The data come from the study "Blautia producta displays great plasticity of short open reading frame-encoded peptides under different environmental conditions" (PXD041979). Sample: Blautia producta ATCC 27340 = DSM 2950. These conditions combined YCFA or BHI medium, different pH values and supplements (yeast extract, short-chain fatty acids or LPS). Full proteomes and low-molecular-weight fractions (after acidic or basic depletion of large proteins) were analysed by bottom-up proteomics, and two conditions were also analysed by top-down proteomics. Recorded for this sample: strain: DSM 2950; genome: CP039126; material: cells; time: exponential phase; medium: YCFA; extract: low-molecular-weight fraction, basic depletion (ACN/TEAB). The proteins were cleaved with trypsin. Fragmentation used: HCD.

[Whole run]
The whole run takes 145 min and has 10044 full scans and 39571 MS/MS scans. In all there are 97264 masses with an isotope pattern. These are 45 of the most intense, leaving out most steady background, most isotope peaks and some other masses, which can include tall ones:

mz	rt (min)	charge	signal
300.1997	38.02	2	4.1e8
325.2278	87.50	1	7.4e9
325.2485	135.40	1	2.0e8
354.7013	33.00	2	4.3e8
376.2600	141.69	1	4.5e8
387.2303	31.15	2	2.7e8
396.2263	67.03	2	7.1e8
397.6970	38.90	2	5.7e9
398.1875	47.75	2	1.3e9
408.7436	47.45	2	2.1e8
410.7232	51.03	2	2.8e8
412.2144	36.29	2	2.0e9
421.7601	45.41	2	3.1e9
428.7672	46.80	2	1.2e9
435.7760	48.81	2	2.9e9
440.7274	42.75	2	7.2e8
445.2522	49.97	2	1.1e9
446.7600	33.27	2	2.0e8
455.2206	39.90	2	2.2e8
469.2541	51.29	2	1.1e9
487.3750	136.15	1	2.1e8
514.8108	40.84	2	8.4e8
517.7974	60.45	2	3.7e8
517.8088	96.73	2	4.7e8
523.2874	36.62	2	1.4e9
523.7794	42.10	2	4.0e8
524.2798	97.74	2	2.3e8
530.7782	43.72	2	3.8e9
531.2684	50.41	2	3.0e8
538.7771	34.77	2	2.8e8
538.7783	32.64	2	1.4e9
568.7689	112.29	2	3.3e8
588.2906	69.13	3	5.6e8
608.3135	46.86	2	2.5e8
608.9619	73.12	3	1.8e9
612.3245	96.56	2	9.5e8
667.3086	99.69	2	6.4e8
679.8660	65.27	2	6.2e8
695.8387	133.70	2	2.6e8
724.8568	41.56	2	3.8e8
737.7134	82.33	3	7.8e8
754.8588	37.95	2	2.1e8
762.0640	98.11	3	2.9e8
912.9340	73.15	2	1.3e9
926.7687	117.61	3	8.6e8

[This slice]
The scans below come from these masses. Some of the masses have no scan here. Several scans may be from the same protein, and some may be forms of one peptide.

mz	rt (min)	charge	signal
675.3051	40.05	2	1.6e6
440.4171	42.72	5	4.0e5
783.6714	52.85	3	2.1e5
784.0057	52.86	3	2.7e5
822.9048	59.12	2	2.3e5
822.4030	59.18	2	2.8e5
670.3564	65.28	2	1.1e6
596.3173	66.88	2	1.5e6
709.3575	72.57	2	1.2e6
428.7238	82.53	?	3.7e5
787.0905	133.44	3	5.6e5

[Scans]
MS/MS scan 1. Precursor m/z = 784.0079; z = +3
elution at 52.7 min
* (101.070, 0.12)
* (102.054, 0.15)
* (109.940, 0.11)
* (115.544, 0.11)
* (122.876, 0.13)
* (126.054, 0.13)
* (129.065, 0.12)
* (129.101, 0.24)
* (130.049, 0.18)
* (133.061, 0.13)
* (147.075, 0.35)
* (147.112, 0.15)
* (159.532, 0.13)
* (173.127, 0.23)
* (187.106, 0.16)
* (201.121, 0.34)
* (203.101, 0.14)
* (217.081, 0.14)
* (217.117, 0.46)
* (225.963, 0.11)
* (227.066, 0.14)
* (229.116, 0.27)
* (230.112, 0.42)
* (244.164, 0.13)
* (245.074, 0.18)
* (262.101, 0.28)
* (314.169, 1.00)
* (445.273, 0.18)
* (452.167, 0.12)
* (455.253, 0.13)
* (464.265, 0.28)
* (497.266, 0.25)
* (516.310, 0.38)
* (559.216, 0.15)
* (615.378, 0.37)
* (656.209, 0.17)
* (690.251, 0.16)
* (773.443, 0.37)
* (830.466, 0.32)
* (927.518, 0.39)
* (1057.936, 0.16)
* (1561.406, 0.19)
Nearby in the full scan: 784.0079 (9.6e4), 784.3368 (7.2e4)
Possible identities:
1. TSSGQNDANDDSDN(deam)PGSAVAAQVK selected as M+1 | 35%
2. TSSGQNDAN(deam)DDSDNPGSAVAAQVK selected as M+1 | 35%
3. TSSGQN(deam)DANDDSDNPGSAVAAQVK selected as M+1 | 10%
From: a variant or close relative of Trypsin-like serine protease (GXM18_22420, A0ABX6JKZ1)
Peak annotations (top candidate):
* (101.070, 0.12) [immonium Q]
* (102.054, 0.15) [n/a]
* (109.940, 0.11) [n/a]
* (115.544, 0.11) [n/a]
* (122.876, 0.13) [n/a]
* (126.054, 0.13) [n/a]
* (129.065, 0.12) [n/a]
* (129.101, 0.24) [y1-H2O]
* (130.049, 0.18) [n/a]
* (133.061, 0.13) [n/a]
* (147.075, 0.35) [n/a]
* (147.112, 0.15) [y1]
* (159.532, 0.13) [n/a]
* (173.127, 0.23) [n/a]
* (187.106, 0.16) [n/a]
* (201.121, 0.34) [n/a]
* (203.101, 0.14) [n/a]
* (217.081, 0.14) [n/a]
* (217.117, 0.46) [n/a]
* (225.963, 0.11) [n/a]
* (227.066, 0.14) [n/a]
* (229.116, 0.27) [n/a]
* (230.112, 0.42) [n/a]
* (244.164, 0.13) [n/a]
* (245.074, 0.18) [n/a]
* (262.101, 0.28) [n/a]
* (314.169, 1.00) [n/a]
* (445.273, 0.18) [y4]
* (452.167, 0.12) [n/a]
* (455.253, 0.13) [y10-H2O++]
* (464.265, 0.28) [y10++]
* (497.266, 0.25) [n/a]
* (516.310, 0.38) [y5]
* (559.216, 0.15) [n/a]
* (615.378, 0.37) [y6]
* (656.209, 0.17) [n/a]
* (690.251, 0.16) [n/a]
* (773.443, 0.37) [y8]
* (830.466, 0.32) [y9]
* (927.518, 0.39) [y10]
* (1057.936, 0.16) [n/a]
* (1561.406, 0.19) [n/a]

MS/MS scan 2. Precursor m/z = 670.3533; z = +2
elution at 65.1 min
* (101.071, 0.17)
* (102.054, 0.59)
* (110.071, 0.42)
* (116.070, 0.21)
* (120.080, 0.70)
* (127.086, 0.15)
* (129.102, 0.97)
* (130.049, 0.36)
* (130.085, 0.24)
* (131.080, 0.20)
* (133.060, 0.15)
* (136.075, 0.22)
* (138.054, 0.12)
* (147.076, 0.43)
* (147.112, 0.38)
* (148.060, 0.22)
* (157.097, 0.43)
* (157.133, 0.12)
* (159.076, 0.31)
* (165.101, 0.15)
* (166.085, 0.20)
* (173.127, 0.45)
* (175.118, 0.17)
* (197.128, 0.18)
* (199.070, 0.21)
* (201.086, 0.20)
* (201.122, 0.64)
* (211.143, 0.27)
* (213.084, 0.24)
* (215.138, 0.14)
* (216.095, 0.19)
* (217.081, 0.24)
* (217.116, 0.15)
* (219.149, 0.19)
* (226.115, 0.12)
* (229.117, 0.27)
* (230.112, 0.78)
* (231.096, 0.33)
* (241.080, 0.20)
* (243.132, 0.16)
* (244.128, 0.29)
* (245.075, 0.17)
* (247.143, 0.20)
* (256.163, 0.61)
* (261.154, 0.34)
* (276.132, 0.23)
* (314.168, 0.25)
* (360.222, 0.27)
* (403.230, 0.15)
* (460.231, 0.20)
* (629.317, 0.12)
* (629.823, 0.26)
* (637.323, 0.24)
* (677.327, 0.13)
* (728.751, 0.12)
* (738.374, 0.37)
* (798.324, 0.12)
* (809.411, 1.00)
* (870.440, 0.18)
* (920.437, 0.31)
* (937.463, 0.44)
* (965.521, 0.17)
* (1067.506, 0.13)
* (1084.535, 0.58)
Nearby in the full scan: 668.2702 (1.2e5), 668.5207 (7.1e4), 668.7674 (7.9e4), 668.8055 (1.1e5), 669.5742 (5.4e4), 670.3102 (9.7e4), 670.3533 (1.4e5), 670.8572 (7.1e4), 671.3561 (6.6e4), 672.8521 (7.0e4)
Possible identities:
1. GVVFQATNYVGGK | 99%
From: Trypsin-like serine protease (GXM18_22420, A0ABX6JKZ1)
Peak annotations:
* (101.071, 0.17) [immonium Q]
* (102.054, 0.59) [n/a]
* (110.071, 0.42) [n/a]
* (116.070, 0.21) [n/a]
* (120.080, 0.70) [immonium F]
* (127.086, 0.15) [n/a]
* (129.102, 0.97) [a2]
* (130.049, 0.36) [n/a]
* (130.085, 0.24) [y1-NH3]
* (131.080, 0.20) [n/a]
* (133.060, 0.15) [n/a]
* (136.075, 0.22) [immonium Y]
* (138.054, 0.12) [n/a]
* (147.076, 0.43) [n/a]
* (147.112, 0.38) [y1]
* (148.060, 0.22) [n/a]
* (157.097, 0.43) [b2]
* (157.133, 0.12) [n/a]
* (159.076, 0.31) [n/a]
* (165.101, 0.15) [n/a]
* (166.085, 0.20) [n/a]
* (173.127, 0.45) [n/a]
* (175.118, 0.17) [n/a]
* (197.128, 0.18) [n/a]
* (199.070, 0.21) [n/a]
* (201.086, 0.20) [n/a]
* (201.122, 0.64) [n/a]
* (211.143, 0.27) [n/a]
* (213.084, 0.24) [n/a]
* (215.138, 0.14) [n/a]
* (216.095, 0.19) [internal TN]
* (217.081, 0.24) [n/a]
* (217.116, 0.15) [n/a]
* (219.149, 0.19) [internal VF-CO]
* (226.115, 0.12) [n/a]
* (229.117, 0.27) [n/a]
* (230.112, 0.78) [n/a]
* (231.096, 0.33) [n/a]
* (241.080, 0.20) [n/a]
* (243.132, 0.16) [n/a]
* (244.128, 0.29) [y3-NH3]
* (245.075, 0.17) [n/a]
* (247.143, 0.20) [internal VF]
* (256.163, 0.61) [b3]
* (261.154, 0.34) [y3]
* (276.132, 0.23) [internal FQ]
* (314.168, 0.25) [n/a]
* (360.222, 0.27) [y4]
* (403.230, 0.15) [b4]
* (460.231, 0.20) [y9-H2O++]
* (629.317, 0.12) [n/a]
* (629.823, 0.26) [n/a]
* (637.323, 0.24) [y6]
* (677.327, 0.13) [n/a]
* (728.751, 0.12) [n/a]
* (738.374, 0.37) [y7]
* (798.324, 0.12) [n/a]
* (809.411, 1.00) [y8]
* (870.440, 0.18) [n/a]
* (920.437, 0.31) [y9-NH3]
* (937.463, 0.44) [y9]
* (965.521, 0.17) [n/a]
* (1067.506, 0.13) [y10-NH3]
* (1084.535, 0.58) [y10]

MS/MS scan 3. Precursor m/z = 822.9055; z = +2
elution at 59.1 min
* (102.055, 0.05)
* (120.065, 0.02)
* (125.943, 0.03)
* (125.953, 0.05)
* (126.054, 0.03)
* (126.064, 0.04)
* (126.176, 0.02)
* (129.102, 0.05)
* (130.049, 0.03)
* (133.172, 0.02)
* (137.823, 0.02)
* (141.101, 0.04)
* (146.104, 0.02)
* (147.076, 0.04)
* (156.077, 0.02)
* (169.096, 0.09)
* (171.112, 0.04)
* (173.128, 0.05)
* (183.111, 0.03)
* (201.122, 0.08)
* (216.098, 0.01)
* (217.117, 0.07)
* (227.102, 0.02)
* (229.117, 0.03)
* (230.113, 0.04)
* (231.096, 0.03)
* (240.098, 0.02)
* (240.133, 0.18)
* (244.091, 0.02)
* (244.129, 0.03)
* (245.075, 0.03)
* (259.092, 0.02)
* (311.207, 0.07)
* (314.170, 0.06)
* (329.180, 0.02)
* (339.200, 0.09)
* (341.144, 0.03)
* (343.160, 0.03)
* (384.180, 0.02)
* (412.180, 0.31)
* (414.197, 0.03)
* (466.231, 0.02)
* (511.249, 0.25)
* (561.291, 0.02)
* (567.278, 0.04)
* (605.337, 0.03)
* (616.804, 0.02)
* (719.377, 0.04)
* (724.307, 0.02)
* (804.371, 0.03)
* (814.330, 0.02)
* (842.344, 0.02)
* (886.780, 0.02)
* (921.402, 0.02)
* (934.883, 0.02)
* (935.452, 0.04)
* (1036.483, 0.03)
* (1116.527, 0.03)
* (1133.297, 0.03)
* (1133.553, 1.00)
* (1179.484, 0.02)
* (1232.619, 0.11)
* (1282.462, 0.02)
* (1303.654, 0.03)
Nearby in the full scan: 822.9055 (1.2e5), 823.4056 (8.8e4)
Possible identities:
1. GDPAAVPTSENPVYAR selected as M+1 | 90%
From: Trypsin-like serine protease (GXM18_22420, A0ABX6JKZ1)
Peak annotations:
* (102.055, 0.05) [immonium E]
* (120.065, 0.02) [n/a]
* (125.943, 0.03) [n/a]
* (125.953, 0.05) [n/a]
* (126.054, 0.03) [n/a]
* (126.064, 0.04) [n/a]
* (126.176, 0.02) [n/a]
* (129.102, 0.05) [n/a]
* (130.049, 0.03) [n/a]
* (133.172, 0.02) [n/a]
* (137.823, 0.02) [n/a]
* (141.101, 0.04) [internal PA-CO]
* (146.104, 0.02) [n/a]
* (147.076, 0.04) [n/a]
* (156.077, 0.02) [n/a]
* (169.096, 0.09) [internal PA]
* (171.112, 0.04) [internal AV]
* (173.128, 0.05) [n/a]
* (183.111, 0.03) [n/a]
* (201.122, 0.08) [n/a]
* (216.098, 0.01) [internal EN-CO]
* (217.117, 0.07) [n/a]
* (227.102, 0.02) [n/a]
* (229.117, 0.03) [n/a]
* (230.113, 0.04) [n/a]
* (231.096, 0.03) [n/a]
* (240.098, 0.02) [n/a]
* (240.133, 0.18) [internal PAA]
* (244.091, 0.02) [internal EN]
* (244.129, 0.03) [n/a]
* (245.075, 0.03) [n/a]
* (259.092, 0.02) [n/a]
* (311.207, 0.07) [n/a]
* (314.170, 0.06) [n/a]
* (329.180, 0.02) [n/a]
* (339.200, 0.09) [internal PAAV]
* (341.144, 0.03) [b4]
* (343.160, 0.03) [n/a]
* (384.180, 0.02) [n/a]
* (412.180, 0.31) [b5]
* (414.197, 0.03) [n/a]
* (466.231, 0.02) [n/a]
* (511.249, 0.25) [b6]
* (561.291, 0.02) [n/a]
* (567.278, 0.04) [y10++]
* (605.337, 0.03) [y5]
* (616.804, 0.02) [n/a]
* (719.377, 0.04) [y6]
* (724.307, 0.02) [n/a]
* (804.371, 0.03) [n/a]
* (814.330, 0.02) [n/a]
* (842.344, 0.02) [n/a]
* (886.780, 0.02) [n/a]
* (921.402, 0.02) [n/a]
* (934.883, 0.02) [n/a]
* (935.452, 0.04) [y8]
* (1036.483, 0.03) [n/a]
* (1116.527, 0.03) [y10-NH3]
* (1133.297, 0.03) [n/a]
* (1133.553, 1.00) [y10]
* (1179.484, 0.02) [n/a]
* (1232.619, 0.11) [y11]
* (1282.462, 0.02) [n/a]
* (1303.654, 0.03) [y12]

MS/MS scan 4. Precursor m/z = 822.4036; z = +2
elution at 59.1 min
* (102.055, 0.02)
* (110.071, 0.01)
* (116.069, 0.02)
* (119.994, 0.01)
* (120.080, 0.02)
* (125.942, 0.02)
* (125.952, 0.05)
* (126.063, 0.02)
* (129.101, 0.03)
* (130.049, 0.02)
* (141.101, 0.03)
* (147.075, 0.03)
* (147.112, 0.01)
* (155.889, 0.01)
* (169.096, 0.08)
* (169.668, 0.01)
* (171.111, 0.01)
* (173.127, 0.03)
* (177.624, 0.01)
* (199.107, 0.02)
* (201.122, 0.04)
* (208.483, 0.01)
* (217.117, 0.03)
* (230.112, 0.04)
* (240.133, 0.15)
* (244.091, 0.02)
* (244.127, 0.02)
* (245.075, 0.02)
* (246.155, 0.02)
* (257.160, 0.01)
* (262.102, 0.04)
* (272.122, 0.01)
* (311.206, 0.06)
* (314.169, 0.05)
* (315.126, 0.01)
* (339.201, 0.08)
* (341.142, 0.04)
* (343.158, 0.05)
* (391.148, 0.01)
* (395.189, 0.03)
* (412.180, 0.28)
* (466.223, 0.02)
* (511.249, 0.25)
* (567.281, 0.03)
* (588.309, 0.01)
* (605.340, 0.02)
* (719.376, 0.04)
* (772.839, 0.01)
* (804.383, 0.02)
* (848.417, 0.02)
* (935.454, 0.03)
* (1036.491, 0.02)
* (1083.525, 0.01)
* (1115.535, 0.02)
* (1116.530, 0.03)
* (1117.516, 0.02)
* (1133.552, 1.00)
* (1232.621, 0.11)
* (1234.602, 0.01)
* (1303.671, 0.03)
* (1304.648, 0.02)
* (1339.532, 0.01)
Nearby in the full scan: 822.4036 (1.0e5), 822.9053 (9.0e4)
Possible identities:
1. GDPAAVPTSENPVYAR | 99%
From: Trypsin-like serine protease (GXM18_22420, A0ABX6JKZ1)
Peak annotations:
* (102.055, 0.02) [immonium E]
* (110.071, 0.01) [n/a]
* (116.069, 0.02) [n/a]
* (119.994, 0.01) [n/a]
* (120.080, 0.02) [n/a]
* (125.942, 0.02) [n/a]
* (125.952, 0.05) [n/a]
* (126.063, 0.02) [n/a]
* (129.101, 0.03) [n/a]
* (130.049, 0.02) [n/a]
* (141.101, 0.03) [internal PA-CO]
* (147.075, 0.03) [n/a]
* (147.112, 0.01) [n/a]
* (155.889, 0.01) [n/a]
* (169.096, 0.08) [internal PA]
* (169.668, 0.01) [n/a]
* (171.111, 0.01) [internal AV]
* (173.127, 0.03) [n/a]
* (177.624, 0.01) [n/a]
* (199.107, 0.02) [internal PT]
* (201.122, 0.04) [n/a]
* (208.483, 0.01) [n/a]
* (217.117, 0.03) [n/a]
* (230.112, 0.04) [n/a]
* (240.133, 0.15) [internal PAA]
* (244.091, 0.02) [internal EN]
* (244.127, 0.02) [n/a]
* (245.075, 0.02) [n/a]
* (246.155, 0.02) [y2]
* (257.160, 0.01) [n/a]
* (262.102, 0.04) [n/a]
* (272.122, 0.01) [n/a]
* (311.206, 0.06) [n/a]
* (314.169, 0.05) [n/a]
* (315.126, 0.01) [n/a]
* (339.201, 0.08) [internal PAAV]
* (341.142, 0.04) [b4]
* (343.158, 0.05) [n/a]
* (391.148, 0.01) [n/a]
* (395.189, 0.03) [n/a]
* (412.180, 0.28) [b5]
* (466.223, 0.02) [n/a]
* (511.249, 0.25) [b6]
* (567.281, 0.03) [y10++]
* (588.309, 0.01) [y5-NH3]
* (605.340, 0.02) [y5]
* (719.376, 0.04) [y6]
* (772.839, 0.01) [n/a]
* (804.383, 0.02) [n/a]
* (848.417, 0.02) [y7]
* (935.454, 0.03) [y8]
* (1036.491, 0.02) [y9]
* (1083.525, 0.01) [n/a]
* (1115.535, 0.02) [y10-H2O]
* (1116.530, 0.03) [y10-NH3]
* (1117.516, 0.02) [n/a]
* (1133.552, 1.00) [y10]
* (1232.621, 0.11) [y11]
* (1234.602, 0.01) [n/a]
* (1303.671, 0.03) [y12]
* (1304.648, 0.02) [n/a]
* (1339.532, 0.01) [n/a]

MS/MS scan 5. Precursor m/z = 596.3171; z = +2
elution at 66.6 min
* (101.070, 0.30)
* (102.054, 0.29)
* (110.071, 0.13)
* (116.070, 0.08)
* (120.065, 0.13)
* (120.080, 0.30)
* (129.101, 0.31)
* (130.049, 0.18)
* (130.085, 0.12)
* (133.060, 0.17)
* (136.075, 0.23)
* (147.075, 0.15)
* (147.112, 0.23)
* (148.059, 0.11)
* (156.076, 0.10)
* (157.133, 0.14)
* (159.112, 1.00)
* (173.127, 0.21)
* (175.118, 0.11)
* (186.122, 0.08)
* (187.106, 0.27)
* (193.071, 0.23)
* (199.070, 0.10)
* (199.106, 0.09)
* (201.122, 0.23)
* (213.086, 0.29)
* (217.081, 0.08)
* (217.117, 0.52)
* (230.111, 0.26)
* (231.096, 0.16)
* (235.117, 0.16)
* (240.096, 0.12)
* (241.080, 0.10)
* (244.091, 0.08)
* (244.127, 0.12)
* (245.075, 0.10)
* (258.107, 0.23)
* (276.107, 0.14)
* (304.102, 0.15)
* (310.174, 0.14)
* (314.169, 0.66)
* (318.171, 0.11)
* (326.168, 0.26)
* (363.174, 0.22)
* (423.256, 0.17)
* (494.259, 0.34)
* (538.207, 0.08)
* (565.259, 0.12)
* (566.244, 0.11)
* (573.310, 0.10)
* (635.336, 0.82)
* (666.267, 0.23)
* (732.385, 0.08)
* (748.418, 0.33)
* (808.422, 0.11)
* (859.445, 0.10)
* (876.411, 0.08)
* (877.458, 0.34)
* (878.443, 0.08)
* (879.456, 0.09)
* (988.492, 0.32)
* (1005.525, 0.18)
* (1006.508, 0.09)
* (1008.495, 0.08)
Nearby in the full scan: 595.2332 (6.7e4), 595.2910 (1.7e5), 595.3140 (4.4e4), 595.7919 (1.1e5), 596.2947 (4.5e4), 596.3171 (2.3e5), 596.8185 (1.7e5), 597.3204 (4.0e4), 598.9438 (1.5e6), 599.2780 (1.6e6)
Possible identities:
1. SVQELPDIYK | 99%
From: Trypsin-like serine protease (GXM18_22420, A0ABX6JKZ1)
Peak annotations:
* (101.070, 0.30) [immonium Q]
* (102.054, 0.29) [immonium E]
* (110.071, 0.13) [n/a]
* (116.070, 0.08) [n/a]
* (120.065, 0.13) [n/a]
* (120.080, 0.30) [n/a]
* (129.101, 0.31) [y1-H2O]
* (130.049, 0.18) [n/a]
* (130.085, 0.12) [y1-NH3]
* (133.060, 0.17) [n/a]
* (136.075, 0.23) [immonium Y]
* (147.075, 0.15) [n/a]
* (147.112, 0.23) [y1]
* (148.059, 0.11) [n/a]
* (156.076, 0.10) [n/a]
* (157.133, 0.14) [n/a]
* (159.112, 1.00) [a2]
* (173.127, 0.21) [n/a]
* (175.118, 0.11) [n/a]
* (186.122, 0.08) [n/a]
* (187.106, 0.27) [b2]
* (193.071, 0.23) [n/a]
* (199.070, 0.10) [n/a]
* (199.106, 0.09) [n/a]
* (201.122, 0.23) [n/a]
* (213.086, 0.29) [n/a]
* (217.081, 0.08) [n/a]
* (217.117, 0.52) [n/a]
* (230.111, 0.26) [n/a]
* (231.096, 0.16) [n/a]
* (235.117, 0.16) [n/a]
* (240.096, 0.12) [n/a]
* (241.080, 0.10) [n/a]
* (244.091, 0.08) [n/a]
* (244.127, 0.12) [n/a]
* (245.075, 0.10) [n/a]
* (258.107, 0.23) [n/a]
* (276.107, 0.14) [n/a]
* (304.102, 0.15) [n/a]
* (310.174, 0.14) [y2]
* (314.169, 0.66) [n/a]
* (318.171, 0.11) [y5++]
* (326.168, 0.26) [internal LPD]
* (363.174, 0.22) [n/a]
* (423.256, 0.17) [y3]
* (494.259, 0.34) [y8-H2O++]
* (538.207, 0.08) [n/a]
* (565.259, 0.12) [n/a]
* (566.244, 0.11) [n/a]
* (573.310, 0.10) [n/a]
* (635.336, 0.82) [y5]
* (666.267, 0.23) [n/a]
* (732.385, 0.08) [n/a]
* (748.418, 0.33) [y6]
* (808.422, 0.11) [n/a]
* (859.445, 0.10) [y7-H2O]
* (876.411, 0.08) [n/a]
* (877.458, 0.34) [y7]
* (878.443, 0.08) [n/a]
* (879.456, 0.09) [n/a]
* (988.492, 0.32) [y8-NH3]
* (1005.525, 0.18) [y8]
* (1006.508, 0.09) [n/a]
* (1008.495, 0.08) [n/a]

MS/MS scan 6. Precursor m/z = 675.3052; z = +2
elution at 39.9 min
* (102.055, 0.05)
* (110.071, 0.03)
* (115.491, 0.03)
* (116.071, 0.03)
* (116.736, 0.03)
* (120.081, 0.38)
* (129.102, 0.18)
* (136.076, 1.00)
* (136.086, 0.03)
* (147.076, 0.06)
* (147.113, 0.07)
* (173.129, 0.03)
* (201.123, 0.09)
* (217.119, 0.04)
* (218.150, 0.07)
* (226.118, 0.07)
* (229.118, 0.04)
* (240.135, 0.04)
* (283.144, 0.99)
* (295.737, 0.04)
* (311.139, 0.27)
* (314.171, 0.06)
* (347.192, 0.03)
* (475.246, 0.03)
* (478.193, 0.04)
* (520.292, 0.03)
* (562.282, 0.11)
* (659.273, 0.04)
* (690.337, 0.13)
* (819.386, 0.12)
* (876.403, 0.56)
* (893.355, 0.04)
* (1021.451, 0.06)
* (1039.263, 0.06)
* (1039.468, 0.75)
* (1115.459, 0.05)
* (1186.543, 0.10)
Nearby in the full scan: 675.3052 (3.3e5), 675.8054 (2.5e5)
Possible identities:
1. YFYGEQSQEAK | 99%
From: Trypsin-like serine protease (GXM18_22420, A0ABX6JKZ1)
Peak annotations:
* (102.055, 0.05) [immonium E]
* (110.071, 0.03) [n/a]
* (115.491, 0.03) [n/a]
* (116.071, 0.03) [n/a]
* (116.736, 0.03) [n/a]
* (120.081, 0.38) [immonium F]
* (129.102, 0.18) [y1-H2O]
* (136.076, 1.00) [immonium Y]
* (136.086, 0.03) [n/a]
* (147.076, 0.06) [n/a]
* (147.113, 0.07) [y1]
* (173.129, 0.03) [n/a]
* (201.123, 0.09) [y2-NH3]
* (217.119, 0.04) [n/a]
* (218.150, 0.07) [y2]
* (226.118, 0.07) [n/a]
* (229.118, 0.04) [n/a]
* (240.135, 0.04) [n/a]
* (283.144, 0.99) [a2]
* (295.737, 0.04) [n/a]
* (311.139, 0.27) [b2]
* (314.171, 0.06) [n/a]
* (347.192, 0.03) [y3]
* (475.246, 0.03) [y4]
* (478.193, 0.04) [internal YGEQ]
* (520.292, 0.03) [n/a]
* (562.282, 0.11) [y5]
* (659.273, 0.04) [n/a]
* (690.337, 0.13) [y6]
* (819.386, 0.12) [y7]
* (876.403, 0.56) [y8]
* (893.355, 0.04) [n/a]
* (1021.451, 0.06) [y9-H2O]
* (1039.263, 0.06) [n/a]
* (1039.468, 0.75) [y9]
* (1115.459, 0.05) [n/a]
* (1186.543, 0.10) [y10]

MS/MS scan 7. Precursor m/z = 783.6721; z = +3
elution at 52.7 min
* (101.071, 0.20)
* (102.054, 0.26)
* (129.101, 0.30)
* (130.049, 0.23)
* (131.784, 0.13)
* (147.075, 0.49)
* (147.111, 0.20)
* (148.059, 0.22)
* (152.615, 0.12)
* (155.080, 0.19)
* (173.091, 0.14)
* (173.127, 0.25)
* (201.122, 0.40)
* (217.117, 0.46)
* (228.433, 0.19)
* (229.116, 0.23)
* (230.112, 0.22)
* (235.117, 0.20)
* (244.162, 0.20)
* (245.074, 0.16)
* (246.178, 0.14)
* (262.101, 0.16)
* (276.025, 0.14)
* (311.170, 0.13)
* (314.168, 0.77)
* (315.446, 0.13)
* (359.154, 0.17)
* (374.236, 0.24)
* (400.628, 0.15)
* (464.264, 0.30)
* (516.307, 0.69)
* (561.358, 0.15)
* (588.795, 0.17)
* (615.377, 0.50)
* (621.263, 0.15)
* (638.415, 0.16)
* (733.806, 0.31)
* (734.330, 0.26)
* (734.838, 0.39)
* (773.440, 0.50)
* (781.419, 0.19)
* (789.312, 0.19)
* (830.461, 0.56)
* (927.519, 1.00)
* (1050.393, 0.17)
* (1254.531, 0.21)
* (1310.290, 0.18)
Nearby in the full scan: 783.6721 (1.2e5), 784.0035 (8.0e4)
Possible identities:
1. TSSGQN(deam)DANDDSDNPGSAVAAQVK | 30%
2. TSSGQNDAN(deam)DDSDNPGSAVAAQVK | 30%
3. TSSGQNDANDDSDN(deam)PGSAVAAQVK | 20%
4. TSSGQ(deam)NDANDDSDNPGSAVAAQVK | 5%
From: a variant or close relative of Trypsin-like serine protease (GXM18_22420, A0ABX6JKZ1)
Peak annotations (top candidate):
* (101.071, 0.20) [immonium Q]
* (102.054, 0.26) [n/a]
* (129.101, 0.30) [y1-H2O]
* (130.049, 0.23) [n/a]
* (131.784, 0.13) [n/a]
* (147.075, 0.49) [n/a]
* (147.111, 0.20) [y1]
* (148.059, 0.22) [n/a]
* (152.615, 0.12) [n/a]
* (155.080, 0.19) [n/a]
* (173.091, 0.14) [n/a]
* (173.127, 0.25) [n/a]
* (201.122, 0.40) [n/a]
* (217.117, 0.46) [n/a]
* (228.433, 0.19) [n/a]
* (229.116, 0.23) [n/a]
* (230.112, 0.22) [n/a]
* (235.117, 0.20) [n/a]
* (244.162, 0.20) [n/a]
* (245.074, 0.16) [n/a]
* (246.178, 0.14) [y2]
* (262.101, 0.16) [n/a]
* (276.025, 0.14) [n/a]
* (311.170, 0.13) [n/a]
* (314.168, 0.77) [n/a]
* (315.446, 0.13) [n/a]
* (359.154, 0.17) [n/a]
* (374.236, 0.24) [y3]
* (400.628, 0.15) [n/a]
* (464.264, 0.30) [y10++]
* (516.307, 0.69) [y5]
* (561.358, 0.15) [n/a]
* (588.795, 0.17) [n/a]
* (615.377, 0.50) [y6]
* (621.263, 0.15) [n/a]
* (638.415, 0.16) [n/a]
* (733.806, 0.31) [n/a]
* (734.330, 0.26) [n/a]
* (734.838, 0.39) [n/a]
* (773.440, 0.50) [y8]
* (781.419, 0.19) [n/a]
* (789.312, 0.19) [n/a]
* (830.461, 0.56) [y9]
* (927.519, 1.00) [y10]
* (1050.393, 0.17) [n/a]
* (1254.531, 0.21) [n/a]
* (1310.290, 0.18) [n/a]

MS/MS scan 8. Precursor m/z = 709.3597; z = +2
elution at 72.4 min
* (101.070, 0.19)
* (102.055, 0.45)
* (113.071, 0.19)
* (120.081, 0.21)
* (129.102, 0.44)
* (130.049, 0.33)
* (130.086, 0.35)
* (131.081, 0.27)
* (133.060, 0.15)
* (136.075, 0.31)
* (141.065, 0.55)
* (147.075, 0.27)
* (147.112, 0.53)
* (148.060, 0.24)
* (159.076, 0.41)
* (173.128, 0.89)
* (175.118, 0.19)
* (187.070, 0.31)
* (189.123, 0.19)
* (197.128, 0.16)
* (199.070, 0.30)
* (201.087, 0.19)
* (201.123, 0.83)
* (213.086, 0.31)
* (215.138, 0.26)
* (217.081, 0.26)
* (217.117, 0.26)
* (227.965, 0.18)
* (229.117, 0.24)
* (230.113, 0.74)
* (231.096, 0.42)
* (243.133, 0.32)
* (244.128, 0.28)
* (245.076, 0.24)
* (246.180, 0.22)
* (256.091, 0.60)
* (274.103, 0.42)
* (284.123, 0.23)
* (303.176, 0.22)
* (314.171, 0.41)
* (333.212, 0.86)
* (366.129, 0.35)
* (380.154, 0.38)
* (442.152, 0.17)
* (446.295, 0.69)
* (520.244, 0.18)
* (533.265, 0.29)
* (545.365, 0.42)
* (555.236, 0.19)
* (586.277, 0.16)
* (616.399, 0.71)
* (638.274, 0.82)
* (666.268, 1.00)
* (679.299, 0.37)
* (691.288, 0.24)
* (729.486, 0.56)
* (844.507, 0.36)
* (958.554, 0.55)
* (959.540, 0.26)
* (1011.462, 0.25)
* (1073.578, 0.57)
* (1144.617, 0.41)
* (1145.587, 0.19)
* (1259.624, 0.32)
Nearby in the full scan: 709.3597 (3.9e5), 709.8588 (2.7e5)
Possible identities:
1. GTDADNDLAVISVK | 99%
From: Trypsin-like serine protease (GXM18_22420, A0ABX6JKZ1)
Peak annotations:
* (101.070, 0.19) [n/a]
* (102.055, 0.45) [n/a]
* (113.071, 0.19) [n/a]
* (120.081, 0.21) [n/a]
* (129.102, 0.44) [y1-H2O]
* (130.049, 0.33) [n/a]
* (130.086, 0.35) [y1-NH3]
* (131.081, 0.27) [a2]
* (133.060, 0.15) [n/a]
* (136.075, 0.31) [n/a]
* (141.065, 0.55) [b2-H2O]
* (147.075, 0.27) [n/a]
* (147.112, 0.53) [y1]
* (148.060, 0.24) [n/a]
* (159.076, 0.41) [b2]
* (173.128, 0.89) [n/a]
* (175.118, 0.19) [n/a]
* (187.070, 0.31) [n/a]
* (189.123, 0.19) [n/a]
* (197.128, 0.16) [n/a]
* (199.070, 0.30) [n/a]
* (201.087, 0.19) [n/a]
* (201.123, 0.83) [n/a]
* (213.086, 0.31) [n/a]
* (215.138, 0.26) [n/a]
* (217.081, 0.26) [n/a]
* (217.117, 0.26) [n/a]
* (227.965, 0.18) [n/a]
* (229.117, 0.24) [n/a]
* (230.113, 0.74) [n/a]
* (231.096, 0.42) [n/a]
* (243.133, 0.32) [n/a]
* (244.128, 0.28) [n/a]
* (245.076, 0.24) [n/a]
* (246.180, 0.22) [y2]
* (256.091, 0.60) [b3-H2O]
* (274.103, 0.42) [b3]
* (284.123, 0.23) [n/a]
* (303.176, 0.22) [n/a]
* (314.171, 0.41) [n/a]
* (333.212, 0.86) [y3]
* (366.129, 0.35) [n/a]
* (380.154, 0.38) [n/a]
* (442.152, 0.17) [b5-H2O]
* (446.295, 0.69) [y4]
* (520.244, 0.18) [n/a]
* (533.265, 0.29) [n/a]
* (545.365, 0.42) [y5]
* (555.236, 0.19) [n/a]
* (586.277, 0.16) [n/a]
* (616.399, 0.71) [y6]
* (638.274, 0.82) [n/a]
* (666.268, 1.00) [n/a]
* (679.299, 0.37) [n/a]
* (691.288, 0.24) [n/a]
* (729.486, 0.56) [y7]
* (844.507, 0.36) [y8]
* (958.554, 0.55) [y9]
* (959.540, 0.26) [n/a]
* (1011.462, 0.25) [n/a]
* (1073.578, 0.57) [y10]
* (1144.617, 0.41) [y11]
* (1145.587, 0.19) [n/a]
* (1259.624, 0.32) [n/a]

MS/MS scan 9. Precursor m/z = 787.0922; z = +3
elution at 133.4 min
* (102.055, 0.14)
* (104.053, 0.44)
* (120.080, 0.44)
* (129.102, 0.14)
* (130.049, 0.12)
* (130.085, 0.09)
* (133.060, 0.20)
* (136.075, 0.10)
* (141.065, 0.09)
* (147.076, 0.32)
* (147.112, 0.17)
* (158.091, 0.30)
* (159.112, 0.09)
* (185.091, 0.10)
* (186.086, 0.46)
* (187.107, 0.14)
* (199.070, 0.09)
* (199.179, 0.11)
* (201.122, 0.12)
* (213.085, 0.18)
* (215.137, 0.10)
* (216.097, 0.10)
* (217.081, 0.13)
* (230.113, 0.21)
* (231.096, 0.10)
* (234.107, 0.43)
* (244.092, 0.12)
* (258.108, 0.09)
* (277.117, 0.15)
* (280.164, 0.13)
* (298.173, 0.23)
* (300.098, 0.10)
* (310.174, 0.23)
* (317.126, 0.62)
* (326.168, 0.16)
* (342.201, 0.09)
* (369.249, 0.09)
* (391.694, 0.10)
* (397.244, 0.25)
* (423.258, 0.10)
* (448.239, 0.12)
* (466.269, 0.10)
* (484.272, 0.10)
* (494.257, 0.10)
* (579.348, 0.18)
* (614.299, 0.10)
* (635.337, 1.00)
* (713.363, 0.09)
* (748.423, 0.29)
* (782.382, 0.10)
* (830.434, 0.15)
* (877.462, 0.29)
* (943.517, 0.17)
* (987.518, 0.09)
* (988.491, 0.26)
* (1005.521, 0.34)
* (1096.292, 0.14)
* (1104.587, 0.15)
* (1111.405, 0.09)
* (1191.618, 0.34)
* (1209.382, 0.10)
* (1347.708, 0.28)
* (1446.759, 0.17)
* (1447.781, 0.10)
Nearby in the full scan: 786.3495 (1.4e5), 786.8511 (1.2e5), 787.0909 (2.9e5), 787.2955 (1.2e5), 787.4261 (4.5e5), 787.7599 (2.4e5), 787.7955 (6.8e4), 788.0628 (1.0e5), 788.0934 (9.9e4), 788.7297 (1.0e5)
Relative to scan 5, this peptide measures about 1167.64 Da heavier. Recurring here: scan 5's y1, y2, y3, y5, y6, y7 and y8.
Possible identities:
1. NAMPSIVSIVGVSVQELPDIYK | 99%
From: Trypsin-like serine protease (GXM18_22420, A0ABX6JKZ1)
Peak annotations:
* (102.055, 0.14) [immonium E]
* (104.053, 0.44) [immonium M]
* (120.080, 0.44) [n/a]
* (129.102, 0.14) [y1-H2O]
* (130.049, 0.12) [n/a]
* (130.085, 0.09) [y1-NH3]
* (133.060, 0.20) [n/a]
* (136.075, 0.10) [immonium Y]
* (141.065, 0.09) [n/a]
* (147.076, 0.32) [y2-NH3++]
* (147.112, 0.17) [y1]
* (158.091, 0.30) [a2]
* (159.112, 0.09) [internal VS-CO]
* (185.091, 0.10) [internal PS]
* (186.086, 0.46) [b2]
* (187.107, 0.14) [internal VS]
* (199.070, 0.09) [n/a]
* (199.179, 0.11) [n/a]
* (201.122, 0.12) [internal SI]
* (213.085, 0.18) [internal PD]
* (215.137, 0.10) [n/a]
* (216.097, 0.10) [n/a]
* (217.081, 0.13) [n/a]
* (230.113, 0.21) [internal QE-CO]
* (231.096, 0.10) [n/a]
* (234.107, 0.43) [n/a]
* (244.092, 0.12) [n/a]
* (258.108, 0.09) [internal QE]
* (277.117, 0.15) [n/a]
* (280.164, 0.13) [internal PSI-H2O]
* (298.173, 0.23) [internal PSI]
* (300.098, 0.10) [b3-NH3]
* (310.174, 0.23) [y2]
* (317.126, 0.62) [b3]
* (326.168, 0.16) [internal LPD]
* (342.201, 0.09) [n/a]
* (369.249, 0.09) [internal IVGV]
* (391.694, 0.10) [n/a]
* (397.244, 0.25) [internal PSIV]
* (423.258, 0.10) [y3]
* (448.239, 0.12) [n/a]
* (466.269, 0.10) [n/a]
* (484.272, 0.10) [internal PSIVS]
* (494.257, 0.10) [y8-H2O++]
* (579.348, 0.18) [n/a]
* (614.299, 0.10) [b6]
* (635.337, 1.00) [y5]
* (713.363, 0.09) [b7]
* (748.423, 0.29) [y6]
* (782.382, 0.10) [b8-H2O]
* (830.434, 0.15) [n/a]
* (877.462, 0.29) [y7]
* (943.517, 0.17) [n/a]
* (987.518, 0.09) [y8-H2O]
* (988.491, 0.26) [y8-NH3]
* (1005.521, 0.34) [y8]
* (1096.292, 0.14) [n/a]
* (1104.587, 0.15) [y9]
* (1111.405, 0.09) [n/a]
* (1191.618, 0.34) [y10]
* (1209.382, 0.10) [n/a]
* (1347.708, 0.28) [y12]
* (1446.759, 0.17) [n/a]
* (1447.781, 0.10) [n/a]

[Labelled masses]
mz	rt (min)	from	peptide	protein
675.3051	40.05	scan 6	YFYGEQSQEAK	Trypsin-like serine protease (A0ABX6JKZ1)
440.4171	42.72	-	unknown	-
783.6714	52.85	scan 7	TSSGQN(deam)DANDDSDNPGSAVAAQVK (uncertain)	a variant or close relative of Trypsin-like serine protease (A0ABX6JKZ1)
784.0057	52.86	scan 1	TSSGQNDANDDSDN(deam)PGSAVAAQVK selected as M+1 (uncertain)	a variant or close relative of Trypsin-like serine protease (A0ABX6JKZ1)
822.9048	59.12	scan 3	GDPAAVPTSENPVYAR selected as M+1	Trypsin-like serine protease (A0ABX6JKZ1)
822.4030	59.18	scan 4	GDPAAVPTSENPVYAR	Trypsin-like serine protease (A0ABX6JKZ1)
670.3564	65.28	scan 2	GVVFQATNYVGGK	Trypsin-like serine protease (A0ABX6JKZ1)
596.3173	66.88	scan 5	SVQELPDIYK	Trypsin-like serine protease (A0ABX6JKZ1)
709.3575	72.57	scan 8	GTDADNDLAVISVK	Trypsin-like serine protease (A0ABX6JKZ1)
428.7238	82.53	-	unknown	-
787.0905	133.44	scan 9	NAMPSIVSIVGVSVQELPDIYK	Trypsin-like serine protease (A0ABX6JKZ1)

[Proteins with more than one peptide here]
- Scans 1, 2, 3, 4, 5, 6, 7, 8 and 9: 7 peptides of Trypsin-like serine protease (GXM18_22420, A0ABX6JKZ1) or of its close relatives.